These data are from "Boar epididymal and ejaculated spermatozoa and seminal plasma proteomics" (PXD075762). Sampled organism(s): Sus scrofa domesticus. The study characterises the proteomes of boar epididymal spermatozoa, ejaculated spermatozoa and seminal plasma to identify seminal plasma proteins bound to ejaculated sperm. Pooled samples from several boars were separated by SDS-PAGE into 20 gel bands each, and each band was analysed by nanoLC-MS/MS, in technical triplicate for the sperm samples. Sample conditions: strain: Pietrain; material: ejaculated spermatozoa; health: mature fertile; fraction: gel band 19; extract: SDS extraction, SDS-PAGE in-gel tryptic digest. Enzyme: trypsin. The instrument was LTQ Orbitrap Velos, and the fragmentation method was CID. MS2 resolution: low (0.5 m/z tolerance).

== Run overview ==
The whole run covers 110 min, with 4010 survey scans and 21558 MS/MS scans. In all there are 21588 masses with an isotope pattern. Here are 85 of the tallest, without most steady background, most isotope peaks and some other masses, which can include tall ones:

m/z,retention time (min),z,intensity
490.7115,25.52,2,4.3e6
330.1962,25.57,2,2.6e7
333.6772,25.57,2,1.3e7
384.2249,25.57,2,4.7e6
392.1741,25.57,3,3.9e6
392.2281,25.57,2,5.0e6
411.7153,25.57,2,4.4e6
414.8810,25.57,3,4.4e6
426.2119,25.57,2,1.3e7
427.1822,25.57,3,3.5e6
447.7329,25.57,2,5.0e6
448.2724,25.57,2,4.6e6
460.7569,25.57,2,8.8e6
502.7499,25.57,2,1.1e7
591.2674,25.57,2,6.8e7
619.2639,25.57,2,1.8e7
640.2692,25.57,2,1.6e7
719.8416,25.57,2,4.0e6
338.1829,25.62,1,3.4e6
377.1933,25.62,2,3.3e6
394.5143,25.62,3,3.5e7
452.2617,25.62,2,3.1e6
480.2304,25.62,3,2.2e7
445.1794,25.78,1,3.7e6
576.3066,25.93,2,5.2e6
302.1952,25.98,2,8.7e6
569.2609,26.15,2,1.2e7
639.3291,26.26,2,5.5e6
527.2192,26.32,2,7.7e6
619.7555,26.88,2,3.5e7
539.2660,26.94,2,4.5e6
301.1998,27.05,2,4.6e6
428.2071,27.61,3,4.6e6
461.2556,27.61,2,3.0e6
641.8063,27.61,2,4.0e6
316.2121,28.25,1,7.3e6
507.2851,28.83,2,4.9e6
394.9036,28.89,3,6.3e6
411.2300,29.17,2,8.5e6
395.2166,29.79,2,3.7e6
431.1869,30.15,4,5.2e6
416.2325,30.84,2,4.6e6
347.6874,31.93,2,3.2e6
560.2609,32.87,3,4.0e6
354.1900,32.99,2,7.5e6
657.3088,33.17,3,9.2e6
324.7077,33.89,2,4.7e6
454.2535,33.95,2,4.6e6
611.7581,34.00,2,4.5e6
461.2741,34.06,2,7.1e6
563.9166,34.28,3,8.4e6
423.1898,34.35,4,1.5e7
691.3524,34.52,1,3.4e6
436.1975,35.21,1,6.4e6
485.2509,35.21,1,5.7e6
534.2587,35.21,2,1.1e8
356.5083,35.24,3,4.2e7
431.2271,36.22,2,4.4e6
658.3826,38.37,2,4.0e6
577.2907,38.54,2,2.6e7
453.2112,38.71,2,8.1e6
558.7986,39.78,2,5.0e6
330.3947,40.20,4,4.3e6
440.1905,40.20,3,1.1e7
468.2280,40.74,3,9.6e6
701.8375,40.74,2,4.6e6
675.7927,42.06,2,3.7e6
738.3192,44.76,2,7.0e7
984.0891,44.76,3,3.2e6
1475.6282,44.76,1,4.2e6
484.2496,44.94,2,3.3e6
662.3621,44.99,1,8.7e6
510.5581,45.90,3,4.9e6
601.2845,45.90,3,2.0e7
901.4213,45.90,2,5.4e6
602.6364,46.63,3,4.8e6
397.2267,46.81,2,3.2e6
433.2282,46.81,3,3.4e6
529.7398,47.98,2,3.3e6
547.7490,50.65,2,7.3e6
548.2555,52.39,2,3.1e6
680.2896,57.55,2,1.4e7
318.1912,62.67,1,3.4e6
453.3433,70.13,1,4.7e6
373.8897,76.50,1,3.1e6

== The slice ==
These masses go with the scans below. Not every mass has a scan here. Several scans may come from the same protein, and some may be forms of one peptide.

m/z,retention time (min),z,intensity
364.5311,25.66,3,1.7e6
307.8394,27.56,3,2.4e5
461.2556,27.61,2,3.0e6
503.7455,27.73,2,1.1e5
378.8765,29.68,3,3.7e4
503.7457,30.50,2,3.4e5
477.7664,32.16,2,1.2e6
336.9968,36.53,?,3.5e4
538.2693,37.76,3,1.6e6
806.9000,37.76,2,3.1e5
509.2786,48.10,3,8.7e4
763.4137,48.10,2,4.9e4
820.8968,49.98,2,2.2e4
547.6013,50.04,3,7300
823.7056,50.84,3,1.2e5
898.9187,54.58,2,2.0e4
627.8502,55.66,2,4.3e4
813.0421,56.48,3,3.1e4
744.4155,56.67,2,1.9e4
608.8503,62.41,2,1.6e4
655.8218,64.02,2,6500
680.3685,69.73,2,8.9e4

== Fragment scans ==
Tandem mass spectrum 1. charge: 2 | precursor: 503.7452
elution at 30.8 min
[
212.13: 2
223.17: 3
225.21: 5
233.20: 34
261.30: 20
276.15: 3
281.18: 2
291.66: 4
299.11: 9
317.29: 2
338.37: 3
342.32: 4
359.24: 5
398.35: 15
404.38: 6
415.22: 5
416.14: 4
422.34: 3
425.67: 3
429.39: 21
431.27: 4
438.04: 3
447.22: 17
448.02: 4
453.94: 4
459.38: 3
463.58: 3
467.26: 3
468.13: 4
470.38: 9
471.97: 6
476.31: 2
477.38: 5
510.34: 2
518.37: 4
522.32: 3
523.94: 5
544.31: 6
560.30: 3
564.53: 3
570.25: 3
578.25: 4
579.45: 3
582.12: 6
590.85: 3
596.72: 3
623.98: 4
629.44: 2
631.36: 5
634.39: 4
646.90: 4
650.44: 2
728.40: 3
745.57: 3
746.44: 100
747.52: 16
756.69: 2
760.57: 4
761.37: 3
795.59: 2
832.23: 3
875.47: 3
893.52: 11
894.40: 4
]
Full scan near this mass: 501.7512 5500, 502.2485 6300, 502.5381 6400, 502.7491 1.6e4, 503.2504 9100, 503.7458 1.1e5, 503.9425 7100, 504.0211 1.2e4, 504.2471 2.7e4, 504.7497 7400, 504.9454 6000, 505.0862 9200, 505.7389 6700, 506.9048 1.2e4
Identified fragments:
- y4, 429.39
- y5, 544.31
- y6, 631.36
- y7, 746.44
- y8, 893.52
- y8²⁺, 447.22
- b2, 261.30
- b5, 578.25
- y7-H2O, 728.40
- y8-H2O, 875.47
- b3-NH3, 359.24
- b5-H2O, 560.30
- a2, 233.20
- y7 isotope, 747.52
- y8 isotope, 894.40
What it could be:
1. IFN(+0.98)SDGPQK: 99%
Source protein: Carbohydrate-binding protein AWN (P26776)

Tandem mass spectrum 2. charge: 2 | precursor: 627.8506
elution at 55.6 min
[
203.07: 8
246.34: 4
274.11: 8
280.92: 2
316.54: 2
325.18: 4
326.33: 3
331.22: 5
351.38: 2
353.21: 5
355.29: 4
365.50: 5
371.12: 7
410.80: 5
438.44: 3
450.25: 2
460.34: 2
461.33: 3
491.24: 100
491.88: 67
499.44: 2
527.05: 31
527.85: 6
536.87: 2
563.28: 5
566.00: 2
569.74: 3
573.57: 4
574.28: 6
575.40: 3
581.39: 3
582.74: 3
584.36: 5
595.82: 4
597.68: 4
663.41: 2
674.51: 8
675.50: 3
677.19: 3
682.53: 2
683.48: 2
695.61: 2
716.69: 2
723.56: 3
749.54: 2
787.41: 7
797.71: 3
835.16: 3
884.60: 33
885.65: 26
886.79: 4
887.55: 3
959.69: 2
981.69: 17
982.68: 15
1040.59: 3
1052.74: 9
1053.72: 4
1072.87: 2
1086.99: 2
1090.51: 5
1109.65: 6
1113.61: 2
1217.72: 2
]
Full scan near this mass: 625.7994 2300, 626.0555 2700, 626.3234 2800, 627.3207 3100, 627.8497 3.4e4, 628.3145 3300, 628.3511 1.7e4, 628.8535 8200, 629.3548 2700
Identified fragments:
- y3, 331.22
- y4, 460.34
- y6, 674.51
- y7, 787.41
- y8, 884.60
- y9, 981.69
- y9²⁺, 491.24
- y10, 1052.74
- y10²⁺, 527.05
- y11²⁺, 584.36
- b2, 203.07
- b3, 274.11
- b4, 371.12
- b6, 581.39
- b4-H2O, 353.21
- b5-H2O, 450.25
- b6-H2O, 563.28
- b11-H2O, 1090.51
- y6 isotope, 675.50
- y10 isotope, 1053.72
What it could be:
1. SDAPPLTLEAIK: 99%
Source protein: Acyl carrier protein (A0A8D1WW27)

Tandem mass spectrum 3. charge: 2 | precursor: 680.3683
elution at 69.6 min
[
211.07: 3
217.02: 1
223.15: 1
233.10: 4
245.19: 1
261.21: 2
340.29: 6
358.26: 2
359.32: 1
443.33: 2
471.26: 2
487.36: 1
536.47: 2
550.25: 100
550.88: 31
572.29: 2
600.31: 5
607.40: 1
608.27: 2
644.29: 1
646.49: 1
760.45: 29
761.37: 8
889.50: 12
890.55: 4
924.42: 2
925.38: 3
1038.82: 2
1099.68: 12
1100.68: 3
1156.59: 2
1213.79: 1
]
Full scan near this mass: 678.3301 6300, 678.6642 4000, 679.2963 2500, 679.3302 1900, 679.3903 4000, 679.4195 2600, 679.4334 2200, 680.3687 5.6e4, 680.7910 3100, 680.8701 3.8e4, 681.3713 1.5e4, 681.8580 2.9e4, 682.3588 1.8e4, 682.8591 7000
Identified fragments:
- y6, 760.45
- y7, 889.50
- y9, 1099.68
- y9²⁺, 550.25
- b2, 261.21
- b4, 471.26
- b5, 600.31
- b3-H2O, 340.29
- a2, 233.10
- y6 isotope, 761.37
- y7 isotope, 890.55
- y9 isotope, 1100.68
What it could be:
1. FLPLEPW(+31.99)QIGK: 85%
Source protein: D-dopachrome decarboxylase (DDT, A0A8W4FG18)

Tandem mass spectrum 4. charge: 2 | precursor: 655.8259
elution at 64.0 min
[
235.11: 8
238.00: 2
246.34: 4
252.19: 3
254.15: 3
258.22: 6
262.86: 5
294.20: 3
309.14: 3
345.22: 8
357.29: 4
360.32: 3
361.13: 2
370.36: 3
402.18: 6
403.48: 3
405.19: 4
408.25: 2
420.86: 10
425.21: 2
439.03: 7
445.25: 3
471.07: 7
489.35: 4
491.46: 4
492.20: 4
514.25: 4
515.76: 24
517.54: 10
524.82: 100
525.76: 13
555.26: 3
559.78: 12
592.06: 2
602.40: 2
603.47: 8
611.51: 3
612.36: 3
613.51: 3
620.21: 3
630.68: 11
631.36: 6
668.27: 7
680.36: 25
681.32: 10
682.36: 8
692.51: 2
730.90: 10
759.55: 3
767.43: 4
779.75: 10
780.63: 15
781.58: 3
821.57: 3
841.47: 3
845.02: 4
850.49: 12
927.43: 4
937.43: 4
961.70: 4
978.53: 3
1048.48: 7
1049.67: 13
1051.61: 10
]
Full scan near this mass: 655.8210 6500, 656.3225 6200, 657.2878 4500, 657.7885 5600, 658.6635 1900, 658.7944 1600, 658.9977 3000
Identified fragments:
- y3, 402.18
- y4, 517.54
- y5, 680.36
- y7, 850.49
- y9, 1048.48
- y9²⁺, 524.82
- b3, 360.32
- b6, 631.36
- b5-H2O, 514.25
- a2, 235.11
- y5 isotope, 681.32
What it could be:
1. FN(+0.98)PTAVYDNLR: 85%
Source protein: Lysozyme like 4 (LYZL4, A0A8D1GZ77)

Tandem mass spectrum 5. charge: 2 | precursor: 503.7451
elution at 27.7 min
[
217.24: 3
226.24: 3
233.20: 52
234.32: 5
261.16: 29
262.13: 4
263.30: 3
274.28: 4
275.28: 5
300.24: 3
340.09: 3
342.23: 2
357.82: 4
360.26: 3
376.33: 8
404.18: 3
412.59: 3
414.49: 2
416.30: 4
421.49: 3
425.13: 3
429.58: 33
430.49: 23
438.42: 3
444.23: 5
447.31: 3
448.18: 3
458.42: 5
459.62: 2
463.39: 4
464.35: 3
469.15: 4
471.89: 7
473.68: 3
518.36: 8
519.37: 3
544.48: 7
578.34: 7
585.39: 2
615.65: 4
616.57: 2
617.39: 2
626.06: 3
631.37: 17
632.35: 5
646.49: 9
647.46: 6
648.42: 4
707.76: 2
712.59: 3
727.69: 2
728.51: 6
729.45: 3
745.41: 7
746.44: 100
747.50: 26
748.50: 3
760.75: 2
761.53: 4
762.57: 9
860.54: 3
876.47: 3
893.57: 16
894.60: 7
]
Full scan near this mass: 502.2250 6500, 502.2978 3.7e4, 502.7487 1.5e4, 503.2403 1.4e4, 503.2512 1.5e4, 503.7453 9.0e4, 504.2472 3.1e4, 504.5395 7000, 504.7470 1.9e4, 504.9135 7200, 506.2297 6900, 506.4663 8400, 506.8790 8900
Same precursor as scan 1, but 3 min earlier. Recurring here: that scan's b2, b5, y4, y6, y7 and y8.
Identified fragments:
- y2, 275.28
- y4, 429.58
- y6, 631.37
- y7, 746.44
- y8, 893.57
- b2, 261.16
- b3, 376.33
- b4, 463.39
- b5, 578.34
- b8, 860.54
- y7-H2O, 728.51
- y8-NH3, 876.47
- b6-H2O, 617.39
- a2, 233.20
- y6 isotope, 632.35
- y7 isotope, 747.50
- y8 isotope, 894.60
What it could be:
1. IFN(+0.98)SDGPQK: 99%
Source protein: Carbohydrate-binding protein AWN (P26776)

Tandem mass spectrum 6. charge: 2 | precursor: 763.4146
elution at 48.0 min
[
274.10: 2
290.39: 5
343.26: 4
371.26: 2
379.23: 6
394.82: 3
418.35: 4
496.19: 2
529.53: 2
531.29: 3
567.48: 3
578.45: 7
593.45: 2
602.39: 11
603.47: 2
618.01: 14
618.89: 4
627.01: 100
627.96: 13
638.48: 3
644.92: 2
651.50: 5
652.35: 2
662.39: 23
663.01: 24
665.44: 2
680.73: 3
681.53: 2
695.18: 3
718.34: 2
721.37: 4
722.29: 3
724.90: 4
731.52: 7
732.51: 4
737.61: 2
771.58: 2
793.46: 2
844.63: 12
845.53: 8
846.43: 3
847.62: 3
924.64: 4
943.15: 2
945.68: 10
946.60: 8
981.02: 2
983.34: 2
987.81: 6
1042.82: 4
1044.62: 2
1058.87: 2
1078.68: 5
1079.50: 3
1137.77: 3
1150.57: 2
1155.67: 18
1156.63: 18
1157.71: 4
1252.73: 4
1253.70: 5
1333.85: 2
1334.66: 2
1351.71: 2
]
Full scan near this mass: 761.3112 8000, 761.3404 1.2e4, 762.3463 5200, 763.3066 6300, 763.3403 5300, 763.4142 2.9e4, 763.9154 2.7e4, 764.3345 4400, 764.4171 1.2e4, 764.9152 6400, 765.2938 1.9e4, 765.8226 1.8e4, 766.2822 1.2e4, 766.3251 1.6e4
Compared with scan 2, this peptide measures about 271.13 Da heavier. Recurring here: scan 2's b3 and b4. Shifted by that mass: scan 2's y3 to 602.39 (y5 here), y4 to 731.52 (y6 here), y6 to 945.68 (y8 here), y7 to 1058.87 (y9 here), y8 to 1155.67 (y10 here).
Identified fragments:
- y2, 290.39
- y3, 418.35
- y4, 531.29
- y5, 602.39
- y6, 731.52
- y7, 844.63
- y8, 945.68
- y9, 1058.87
- y10, 1155.67
- y10²⁺, 578.45
- y11, 1252.73
- y11²⁺, 627.01
- y12²⁺, 662.39
- b3, 274.10
- b4, 371.26
- b9, 924.64
- y10-H2O, 1137.77
- y11-H2O²⁺, 618.01
- b13-H2O, 1333.85
- b13-NH3, 1334.66
- a4, 343.26
- y5 isotope, 603.47
- y7 isotope, 845.53
- y8 isotope, 946.60
What it could be:
1. SDAPPLTLEAIKDR: 99%
Source protein: Acyl carrier protein (A0A8D1WW27)

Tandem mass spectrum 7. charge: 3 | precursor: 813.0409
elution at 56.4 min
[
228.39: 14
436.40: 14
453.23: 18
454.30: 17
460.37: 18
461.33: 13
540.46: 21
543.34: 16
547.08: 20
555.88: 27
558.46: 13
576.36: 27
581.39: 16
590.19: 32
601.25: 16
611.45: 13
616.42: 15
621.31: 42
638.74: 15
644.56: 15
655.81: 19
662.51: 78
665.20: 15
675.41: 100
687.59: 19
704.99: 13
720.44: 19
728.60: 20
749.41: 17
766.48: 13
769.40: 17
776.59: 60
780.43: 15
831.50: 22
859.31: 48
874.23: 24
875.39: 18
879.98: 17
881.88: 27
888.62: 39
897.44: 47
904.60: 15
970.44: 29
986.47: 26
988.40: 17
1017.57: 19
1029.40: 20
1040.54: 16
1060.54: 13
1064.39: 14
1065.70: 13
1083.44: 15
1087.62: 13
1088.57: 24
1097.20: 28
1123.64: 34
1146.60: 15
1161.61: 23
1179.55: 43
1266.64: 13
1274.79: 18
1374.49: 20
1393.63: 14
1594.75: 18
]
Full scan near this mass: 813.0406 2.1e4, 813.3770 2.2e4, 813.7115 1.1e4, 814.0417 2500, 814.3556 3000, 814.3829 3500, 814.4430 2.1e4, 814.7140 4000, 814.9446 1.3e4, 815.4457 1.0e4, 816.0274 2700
Identified fragments:
- y4, 460.37
- y6, 662.51
- y7, 776.59
- y8, 904.60
- y9, 1064.39
- y10²⁺, 590.19
- y15²⁺, 881.88
- b6, 675.41
- b8, 859.31
- b10, 1146.60
- b12²⁺, 687.59
- b15²⁺, 888.62
- y5-NH3, 558.46
- y10-NH3, 1161.61
- b11-H2O²⁺, 621.31
- b19-H2O²⁺, 1087.62
- a9, 1017.57
- b14²⁺ or a8, 831.50
What it could be:
1. RGM(+15.99)GAWPSWTLNC(+57.02)QNSDTLAR: 30%
2. RGMGAW(+15.99)PSWTLNC(+57.02)QNSDTLAR: 10%
The doubt is over which residue is modified.
Source protein: Lysozyme like 4 (LYZL4, A0A8D1GZ77), if the peptide is right

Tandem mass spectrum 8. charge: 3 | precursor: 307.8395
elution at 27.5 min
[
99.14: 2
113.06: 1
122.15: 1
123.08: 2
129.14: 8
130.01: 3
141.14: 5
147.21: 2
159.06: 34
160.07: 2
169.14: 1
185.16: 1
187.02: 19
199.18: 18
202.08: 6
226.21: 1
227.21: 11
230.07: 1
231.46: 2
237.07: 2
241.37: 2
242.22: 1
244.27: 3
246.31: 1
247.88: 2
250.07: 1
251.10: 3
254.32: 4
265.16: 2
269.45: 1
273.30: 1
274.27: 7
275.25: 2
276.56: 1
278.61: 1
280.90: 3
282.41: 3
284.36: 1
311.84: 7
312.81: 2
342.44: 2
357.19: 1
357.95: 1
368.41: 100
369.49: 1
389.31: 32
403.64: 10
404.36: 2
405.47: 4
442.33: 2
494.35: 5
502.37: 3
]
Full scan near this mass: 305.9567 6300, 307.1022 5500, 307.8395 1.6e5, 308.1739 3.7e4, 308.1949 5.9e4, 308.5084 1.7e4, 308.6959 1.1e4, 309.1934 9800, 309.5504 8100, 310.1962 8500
Identified fragments:
- y1, 147.21
- y4, 494.35
- y4²⁺, 247.88
- y5²⁺, 311.84
- y6²⁺, 368.41
- y7²⁺, 403.64
- b2, 187.02
- y1-H2O, 129.14
- a2, 159.06
What it could be:
1. DALKAEFK: 99%
Source protein: ATP synthase F1 subunit epsilon (A0A8D0X6E8)

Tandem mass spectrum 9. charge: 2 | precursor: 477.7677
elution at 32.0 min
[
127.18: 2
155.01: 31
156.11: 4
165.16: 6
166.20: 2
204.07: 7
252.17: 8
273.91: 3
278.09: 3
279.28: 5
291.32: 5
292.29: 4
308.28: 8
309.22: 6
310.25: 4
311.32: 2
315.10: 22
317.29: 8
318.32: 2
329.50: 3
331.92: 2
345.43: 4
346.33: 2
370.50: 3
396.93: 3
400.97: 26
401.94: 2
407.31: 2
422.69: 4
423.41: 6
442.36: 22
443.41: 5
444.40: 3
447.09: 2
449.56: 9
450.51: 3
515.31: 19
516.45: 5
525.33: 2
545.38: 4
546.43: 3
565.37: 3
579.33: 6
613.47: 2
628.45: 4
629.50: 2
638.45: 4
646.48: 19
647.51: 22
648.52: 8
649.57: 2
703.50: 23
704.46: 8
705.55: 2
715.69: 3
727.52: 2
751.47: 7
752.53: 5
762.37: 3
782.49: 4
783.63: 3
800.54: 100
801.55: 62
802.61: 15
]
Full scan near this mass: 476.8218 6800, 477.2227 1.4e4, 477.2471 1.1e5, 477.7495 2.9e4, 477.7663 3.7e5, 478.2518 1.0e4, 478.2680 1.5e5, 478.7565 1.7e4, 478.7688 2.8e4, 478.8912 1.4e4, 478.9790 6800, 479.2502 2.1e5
Identified fragments:
- y3, 317.29
- y6, 646.48
- y7, 703.50
- y8, 800.54
- y8²⁺, 400.97
- y9²⁺, 449.56
- b2, 155.01
- b3, 252.17
- b6, 525.33
- b7, 638.45
- b8, 751.47
- y6-H2O, 628.45
- y8-H2O, 782.49
- a2, 127.18
- y7 isotope, 704.46
- y8-H2O isotope, 783.63
- y8 isotope, 801.55
What it could be:
1. GPPGSEIIGK: 99%
Source protein: Carbohydrate-binding protein AWN (P26776)

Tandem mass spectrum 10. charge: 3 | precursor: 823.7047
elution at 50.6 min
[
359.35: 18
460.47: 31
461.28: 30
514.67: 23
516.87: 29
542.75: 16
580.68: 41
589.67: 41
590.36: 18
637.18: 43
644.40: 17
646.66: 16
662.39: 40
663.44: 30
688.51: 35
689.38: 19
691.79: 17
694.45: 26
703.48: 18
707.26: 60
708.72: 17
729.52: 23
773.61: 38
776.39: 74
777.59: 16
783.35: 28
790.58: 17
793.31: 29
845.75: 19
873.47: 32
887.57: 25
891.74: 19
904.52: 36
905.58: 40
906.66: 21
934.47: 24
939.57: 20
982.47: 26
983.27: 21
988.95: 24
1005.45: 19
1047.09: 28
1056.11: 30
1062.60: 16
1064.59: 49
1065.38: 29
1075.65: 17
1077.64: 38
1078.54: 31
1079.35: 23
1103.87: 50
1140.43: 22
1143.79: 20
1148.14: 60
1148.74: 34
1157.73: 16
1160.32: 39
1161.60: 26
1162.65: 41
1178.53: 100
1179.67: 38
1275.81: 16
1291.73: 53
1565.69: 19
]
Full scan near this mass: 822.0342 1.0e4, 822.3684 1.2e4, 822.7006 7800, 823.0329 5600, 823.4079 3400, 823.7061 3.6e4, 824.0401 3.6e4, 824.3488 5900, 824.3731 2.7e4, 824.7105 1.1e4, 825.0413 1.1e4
Identified fragments:
- y3, 359.35
- y4, 460.47
- y6, 662.39
- y7, 776.39
- y8, 904.52
- y9, 1064.59
- b6, 707.26
- b9, 1077.64
- b12²⁺, 703.48
- b13, 1565.69
- b13²⁺, 783.35
- b17²⁺, 1005.45
- b18²⁺, 1056.11
- b20²⁺, 1148.14
- y6-H2O, 644.40
- y8-NH3, 887.57
- b12-H2O²⁺, 694.45
- y10²⁺ or b10²⁺, 589.67
- y11²⁺ or b11²⁺, 646.66
- y10-NH3 or b10-NH3, 1161.60
- y10 or b10, 1178.53
- y11 or b11, 1291.73
- y7 isotope, 777.59
- b9 isotope, 1078.54
What it could be:
1. RGM(+15.99)GAW(+31.99)PSWTLNC(+57.02)QNSDTLAR: 80%
Source protein: Lysozyme like 4 (LYZL4, A0A8D1GZ77), if the peptide is right

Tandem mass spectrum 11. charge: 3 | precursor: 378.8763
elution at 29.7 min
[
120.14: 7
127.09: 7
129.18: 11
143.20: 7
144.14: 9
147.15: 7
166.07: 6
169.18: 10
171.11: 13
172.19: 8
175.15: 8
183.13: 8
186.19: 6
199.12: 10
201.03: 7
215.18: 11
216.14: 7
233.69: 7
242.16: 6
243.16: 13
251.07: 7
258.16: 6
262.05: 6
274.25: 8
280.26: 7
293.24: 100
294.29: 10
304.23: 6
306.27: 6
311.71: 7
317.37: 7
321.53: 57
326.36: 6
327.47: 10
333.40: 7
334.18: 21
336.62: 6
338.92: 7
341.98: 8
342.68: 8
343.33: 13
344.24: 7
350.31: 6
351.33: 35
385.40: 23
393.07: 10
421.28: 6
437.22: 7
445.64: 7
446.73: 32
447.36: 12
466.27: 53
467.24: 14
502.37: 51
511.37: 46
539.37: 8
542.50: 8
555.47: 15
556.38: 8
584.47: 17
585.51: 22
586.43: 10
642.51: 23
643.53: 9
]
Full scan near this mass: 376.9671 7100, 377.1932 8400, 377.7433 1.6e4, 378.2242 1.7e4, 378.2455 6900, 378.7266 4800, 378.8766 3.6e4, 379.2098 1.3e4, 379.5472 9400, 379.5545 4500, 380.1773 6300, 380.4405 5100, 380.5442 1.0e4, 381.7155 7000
Identified fragments:
- y1, 147.15
- y3, 351.33
- y4, 466.27
- y8²⁺, 446.73
- y9²⁺, 511.37
- b2, 243.16
- b7²⁺, 393.07
- y1-H2O, 129.18
- y3-NH3, 334.18
- imm. F, 120.14
- y4 isotope, 467.24
What it could be:
1. LEK(+57.02)AGLDGFK: 70%
Source protein: Sperm acrosome associated 5 (SPACA5, D5K891), if the peptide is right

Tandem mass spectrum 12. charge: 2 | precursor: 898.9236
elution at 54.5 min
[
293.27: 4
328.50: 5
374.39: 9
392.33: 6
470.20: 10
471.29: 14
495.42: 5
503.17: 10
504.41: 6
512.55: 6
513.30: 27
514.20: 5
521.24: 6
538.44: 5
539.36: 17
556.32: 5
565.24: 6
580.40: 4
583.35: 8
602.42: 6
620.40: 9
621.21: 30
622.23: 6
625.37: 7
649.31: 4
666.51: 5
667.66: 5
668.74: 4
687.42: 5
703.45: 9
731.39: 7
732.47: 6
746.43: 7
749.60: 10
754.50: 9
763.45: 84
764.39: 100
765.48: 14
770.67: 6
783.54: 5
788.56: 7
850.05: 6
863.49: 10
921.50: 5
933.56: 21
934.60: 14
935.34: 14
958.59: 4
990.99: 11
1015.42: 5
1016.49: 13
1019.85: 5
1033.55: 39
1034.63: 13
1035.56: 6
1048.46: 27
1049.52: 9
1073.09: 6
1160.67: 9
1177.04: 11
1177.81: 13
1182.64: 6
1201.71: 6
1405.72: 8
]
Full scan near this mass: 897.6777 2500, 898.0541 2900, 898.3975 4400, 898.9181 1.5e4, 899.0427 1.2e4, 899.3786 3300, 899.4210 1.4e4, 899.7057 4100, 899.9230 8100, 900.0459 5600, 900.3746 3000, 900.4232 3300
Identified fragments:
- y5, 539.36
- y8, 764.39
- y10, 934.60
- y12, 1177.81
- y14, 1405.72
- y14²⁺, 703.45
- b2, 293.27
- b3, 392.33
- b5, 620.40
- b7, 863.49
- b9, 1033.55
- y7-H2O, 649.31
- y8-H2O, 746.43
- y12-NH3, 1160.67
- y12-H2O²⁺, 580.40
- b4-H2O, 503.17
- b5-H2O, 602.42
- b6-NH3, 731.39
- b9-NH3, 1016.49
- b3-H2O or y8-NH3²⁺, 374.39
- y8 isotope, 765.48
- b9 isotope, 1034.63
What it could be:
1. EYVEVQDGLPGAGN(+0.98)YGK: 60%
2. EYVEVQ(+0.98)DGLPGAGNYGK: 35%
The doubt is over which residue is modified.
Source protein: Porcine seminal protein I (PSP-I, A0A8D1XVC0)

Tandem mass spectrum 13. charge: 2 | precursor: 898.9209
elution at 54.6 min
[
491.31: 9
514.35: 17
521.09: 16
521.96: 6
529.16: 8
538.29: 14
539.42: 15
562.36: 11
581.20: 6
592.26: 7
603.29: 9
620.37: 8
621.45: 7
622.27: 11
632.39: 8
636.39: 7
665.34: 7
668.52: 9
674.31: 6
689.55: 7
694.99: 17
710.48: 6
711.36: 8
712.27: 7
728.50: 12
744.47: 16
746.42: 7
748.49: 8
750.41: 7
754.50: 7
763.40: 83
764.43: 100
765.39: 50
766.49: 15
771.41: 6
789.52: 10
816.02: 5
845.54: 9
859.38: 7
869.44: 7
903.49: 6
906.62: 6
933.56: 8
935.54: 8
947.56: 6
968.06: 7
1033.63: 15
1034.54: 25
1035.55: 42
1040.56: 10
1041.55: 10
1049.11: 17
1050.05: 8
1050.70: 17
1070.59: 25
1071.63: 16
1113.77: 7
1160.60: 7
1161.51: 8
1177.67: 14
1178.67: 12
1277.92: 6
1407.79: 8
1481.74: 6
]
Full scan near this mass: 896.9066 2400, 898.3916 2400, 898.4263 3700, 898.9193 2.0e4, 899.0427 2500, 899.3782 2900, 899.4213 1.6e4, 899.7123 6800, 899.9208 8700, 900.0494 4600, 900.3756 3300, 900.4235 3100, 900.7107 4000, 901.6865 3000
Identified fragments:
- y5, 539.42
- y8, 764.43
- y12, 1177.67
- b5, 620.37
- b6, 748.49
- b9, 1033.63
- y8-H2O, 746.42
- y12-NH3, 1160.60
- b7-H2O, 845.54
- b8-NH3, 903.49
- b10-NH3, 1113.77
- y8 isotope, 765.39
- y12 isotope, 1178.67
What it could be:
1. EYVEVQDGLPGAGN(+0.98)YGK: 55%
Source protein: Porcine seminal protein I (PSP-I, A0A8D1XVC0), if the peptide is right

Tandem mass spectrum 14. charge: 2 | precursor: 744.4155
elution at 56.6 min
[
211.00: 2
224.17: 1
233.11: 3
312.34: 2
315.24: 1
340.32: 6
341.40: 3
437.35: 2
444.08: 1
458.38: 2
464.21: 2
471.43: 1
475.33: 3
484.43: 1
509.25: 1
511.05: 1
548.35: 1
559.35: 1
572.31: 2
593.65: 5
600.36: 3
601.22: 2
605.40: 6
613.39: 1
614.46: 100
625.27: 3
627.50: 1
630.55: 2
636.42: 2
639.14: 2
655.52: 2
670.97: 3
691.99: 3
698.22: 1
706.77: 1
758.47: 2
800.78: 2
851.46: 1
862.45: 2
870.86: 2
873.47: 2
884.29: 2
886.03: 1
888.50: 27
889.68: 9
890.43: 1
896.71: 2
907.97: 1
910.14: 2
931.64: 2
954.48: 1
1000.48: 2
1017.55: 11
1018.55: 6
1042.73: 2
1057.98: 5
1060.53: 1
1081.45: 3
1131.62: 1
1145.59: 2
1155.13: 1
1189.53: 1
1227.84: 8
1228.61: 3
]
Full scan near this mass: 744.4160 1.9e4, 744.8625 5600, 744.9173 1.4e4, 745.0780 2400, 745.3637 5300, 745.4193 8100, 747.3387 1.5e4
Identified fragments: no assignments
What it could be: unknown

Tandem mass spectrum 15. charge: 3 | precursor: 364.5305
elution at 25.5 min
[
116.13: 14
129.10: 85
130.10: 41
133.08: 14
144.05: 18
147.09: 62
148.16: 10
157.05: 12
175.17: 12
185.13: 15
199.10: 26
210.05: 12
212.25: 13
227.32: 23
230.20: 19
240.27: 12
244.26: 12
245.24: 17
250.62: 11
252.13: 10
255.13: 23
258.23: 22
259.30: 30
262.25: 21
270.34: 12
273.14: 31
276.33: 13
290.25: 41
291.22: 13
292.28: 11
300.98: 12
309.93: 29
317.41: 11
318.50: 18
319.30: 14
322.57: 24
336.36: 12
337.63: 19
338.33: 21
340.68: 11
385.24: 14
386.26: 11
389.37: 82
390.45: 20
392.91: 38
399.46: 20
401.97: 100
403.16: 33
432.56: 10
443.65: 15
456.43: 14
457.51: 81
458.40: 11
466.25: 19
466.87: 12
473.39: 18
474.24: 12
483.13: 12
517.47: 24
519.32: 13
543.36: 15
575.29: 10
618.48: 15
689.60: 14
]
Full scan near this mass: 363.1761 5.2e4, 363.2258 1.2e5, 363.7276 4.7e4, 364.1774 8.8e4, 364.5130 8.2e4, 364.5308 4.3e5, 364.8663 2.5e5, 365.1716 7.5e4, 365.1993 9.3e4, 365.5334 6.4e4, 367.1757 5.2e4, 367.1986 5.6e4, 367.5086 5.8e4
Identified fragments:
- y1, 147.09
- y2, 276.33
- y3, 389.37
- y4, 517.47
- y4²⁺, 259.30
- y5, 618.48
- y5²⁺, 309.93
- y6, 689.60
- y7²⁺, 401.97
- b2, 290.25
- b5, 575.29
- b8²⁺, 473.39
- y1-H2O, 129.10
- b3-H2O, 385.24
- a1, 133.08
- y3 isotope, 390.45
What it could be:
1. C(+57.02)ELATKLEK: 99%
Source protein: Sperm acrosome associated 5 (SPACA5, D5K891)

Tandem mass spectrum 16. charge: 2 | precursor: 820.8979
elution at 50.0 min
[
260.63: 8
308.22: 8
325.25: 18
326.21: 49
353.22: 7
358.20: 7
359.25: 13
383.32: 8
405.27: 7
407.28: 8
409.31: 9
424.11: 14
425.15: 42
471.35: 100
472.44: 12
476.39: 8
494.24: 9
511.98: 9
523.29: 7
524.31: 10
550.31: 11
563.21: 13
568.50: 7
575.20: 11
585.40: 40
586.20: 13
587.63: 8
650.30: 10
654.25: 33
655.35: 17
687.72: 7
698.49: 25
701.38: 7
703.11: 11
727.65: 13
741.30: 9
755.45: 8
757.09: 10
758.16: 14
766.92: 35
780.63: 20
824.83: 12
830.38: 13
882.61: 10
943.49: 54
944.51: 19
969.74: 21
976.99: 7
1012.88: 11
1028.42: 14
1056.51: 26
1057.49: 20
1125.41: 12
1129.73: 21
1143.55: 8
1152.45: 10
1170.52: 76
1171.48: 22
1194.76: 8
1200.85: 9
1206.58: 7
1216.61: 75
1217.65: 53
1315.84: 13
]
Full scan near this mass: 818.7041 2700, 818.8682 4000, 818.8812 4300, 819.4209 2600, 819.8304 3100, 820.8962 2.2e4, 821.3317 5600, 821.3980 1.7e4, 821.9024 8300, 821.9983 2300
Identified fragments:
- y4, 471.35
- y5, 585.40
- y6, 698.49
- y8, 882.61
- y9, 969.74
- y10, 1129.73
- y11, 1216.61
- y12, 1315.84
- b2, 326.21
- b3, 425.15
- b7, 830.38
- b8, 943.49
- b9, 1056.51
- b10, 1170.52
- y5-NH3, 568.50
- y9-H2O²⁺, 476.39
- b2-H2O, 308.22
- b3-H2O, 407.28
- b4-H2O, 494.24
- b5-H2O, 654.25
- b6-H2O, 741.30
- b10-H2O, 1152.45
- y4 isotope, 472.44
- y5 isotope, 586.20
- b5-H2O isotope, 655.35
- b8 isotope, 944.51
- b9 isotope, 1057.49
- b10 isotope, 1171.48
- y11 isotope, 1217.65
What it could be:
1. (+27.99)-C(+57.02)HVSC(+57.02)SALLNPNLK: 90%
Source protein: Lysozyme like 4 (LYZL4, A0A8D1GZ77)

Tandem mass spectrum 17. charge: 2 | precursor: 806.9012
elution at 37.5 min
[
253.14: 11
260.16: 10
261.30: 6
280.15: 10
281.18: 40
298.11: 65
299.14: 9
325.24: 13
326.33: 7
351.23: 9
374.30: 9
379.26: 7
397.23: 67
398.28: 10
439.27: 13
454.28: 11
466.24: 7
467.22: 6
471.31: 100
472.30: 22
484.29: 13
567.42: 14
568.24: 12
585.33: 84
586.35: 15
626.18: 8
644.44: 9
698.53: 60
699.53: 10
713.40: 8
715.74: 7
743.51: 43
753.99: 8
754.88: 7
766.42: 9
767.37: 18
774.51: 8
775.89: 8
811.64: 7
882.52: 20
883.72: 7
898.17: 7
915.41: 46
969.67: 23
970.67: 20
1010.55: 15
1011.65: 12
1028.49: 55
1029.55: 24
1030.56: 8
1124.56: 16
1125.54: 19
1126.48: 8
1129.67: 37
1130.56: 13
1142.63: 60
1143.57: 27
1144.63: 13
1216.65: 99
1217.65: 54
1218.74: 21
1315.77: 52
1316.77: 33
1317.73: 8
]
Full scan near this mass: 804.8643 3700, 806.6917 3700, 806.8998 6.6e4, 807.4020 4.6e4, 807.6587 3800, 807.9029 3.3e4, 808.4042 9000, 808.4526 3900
Compared with scan 16, this peptide measures about 27.99 Da lighter. The peaks in common include that scan's y4, y5, y6, y8, y9, y10, y11 and y12. Shifted by that mass: that scan's b2 to 298.11, b3 to 397.23, b8 to 915.41, b9 to 1028.49, b10 to 1142.63.
Identified fragments:
- y2, 260.16
- y3, 374.30
- y4, 471.31
- y5, 585.33
- y6, 698.53
- y7, 811.64
- y8, 882.52
- y9, 969.67
- y10, 1129.67
- y11, 1216.65
- y12, 1315.77
- b2, 298.11
- b3, 397.23
- b4, 484.29
- b8, 915.41
- b9, 1028.49
- b10, 1142.63
- y4-NH3, 454.28
- y5-H2O, 567.42
- b2-H2O, 280.15
- b3-H2O, 379.26
- b4-H2O, 466.24
- b5-H2O, 626.18
- b6-H2O, 713.40
- b9-H2O, 1010.55
- b10-H2O, 1124.56
- b10-NH3, 1125.54
- b3 isotope, 398.28
- y4 isotope, 472.30
- y5 isotope, 586.35
- y6 isotope, 699.53
- b9-H2O isotope, 1011.65
- b9 isotope, 1029.55
- b10-NH3 isotope, 1126.48
- y10 isotope, 1130.56
- b10 isotope, 1143.57
- y11 isotope, 1217.65
- y12 isotope, 1316.77
What it could be:
1. C(+57.02)HVSC(+57.02)SALLNPNLK: 99%
Source protein: Lysozyme like 4 (LYZL4, A0A8D1GZ77)

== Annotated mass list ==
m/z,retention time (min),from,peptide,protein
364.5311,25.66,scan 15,C(+57.02)ELATKLEK,SPACA5
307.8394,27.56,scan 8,DALKAEFK,ATP synthase F1 subunit epsilon (A0A8D0X6E8)
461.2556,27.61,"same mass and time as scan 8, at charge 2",DALKAEFK,ATP synthase F1 subunit epsilon (A0A8D0X6E8)
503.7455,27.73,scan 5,IFN(+0.98)SDGPQK,Carbohydrate-binding protein AWN (P26776)
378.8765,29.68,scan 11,LEK(+57.02)AGLDGFK (uncertain),"SPACA5, if the peptide is right"
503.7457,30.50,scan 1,IFN(+0.98)SDGPQK,Carbohydrate-binding protein AWN (P26776)
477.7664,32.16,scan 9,GPPGSEIIGK,Carbohydrate-binding protein AWN (P26776)
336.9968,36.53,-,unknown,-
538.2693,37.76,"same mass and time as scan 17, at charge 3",C(+57.02)HVSC(+57.02)SALLNPNLK,LYZL4
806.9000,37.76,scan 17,C(+57.02)HVSC(+57.02)SALLNPNLK,LYZL4
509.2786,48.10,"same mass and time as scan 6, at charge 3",SDAPPLTLEAIKDR,Acyl carrier protein (A0A8D1WW27)
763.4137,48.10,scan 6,SDAPPLTLEAIKDR,Acyl carrier protein (A0A8D1WW27)
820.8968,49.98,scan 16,(+27.99)-C(+57.02)HVSC(+57.02)SALLNPNLK,LYZL4
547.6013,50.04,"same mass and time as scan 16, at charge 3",(+27.99)-C(+57.02)HVSC(+57.02)SALLNPNLK,LYZL4
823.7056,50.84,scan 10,RGM(+15.99)GAW(+31.99)PSWTLNC(+57.02)QNSDTLAR (uncertain),"LYZL4, if the peptide is right"
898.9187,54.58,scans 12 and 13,EYVEVQDGLPGAGN(+0.98)YGK (site uncertain),PSP-I
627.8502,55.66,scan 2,SDAPPLTLEAIK,Acyl carrier protein (A0A8D1WW27)
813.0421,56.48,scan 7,RGM(+15.99)GAWPSWTLNC(+57.02)QNSDTLAR (only a guess),"LYZL4, if the peptide is right"
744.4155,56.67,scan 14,unknown,-
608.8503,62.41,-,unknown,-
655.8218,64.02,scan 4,FN(+0.98)PTAVYDNLR,LYZL4
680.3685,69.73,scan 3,FLPLEPW(+31.99)QIGK,DDT

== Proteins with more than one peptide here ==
- Scans 1, 5 and 9: 2 peptides of Carbohydrate-binding protein AWN (P26776). These scans cover residues 40-48 and 83-92 of its 153 residues.
- Scans 2 and 6: 2 peptides of Acyl carrier protein (A0A8D1WW27). These scans cover residues 117-130 of its 204 residues.
- Scans 4, 16 and 17: 2 peptides of Lysozyme like 4 (LYZL4, A0A8D1GZ77). These scans cover residues 57-67 and 91-104 of its 145 residues. Scans 7 and 10 may belong here too.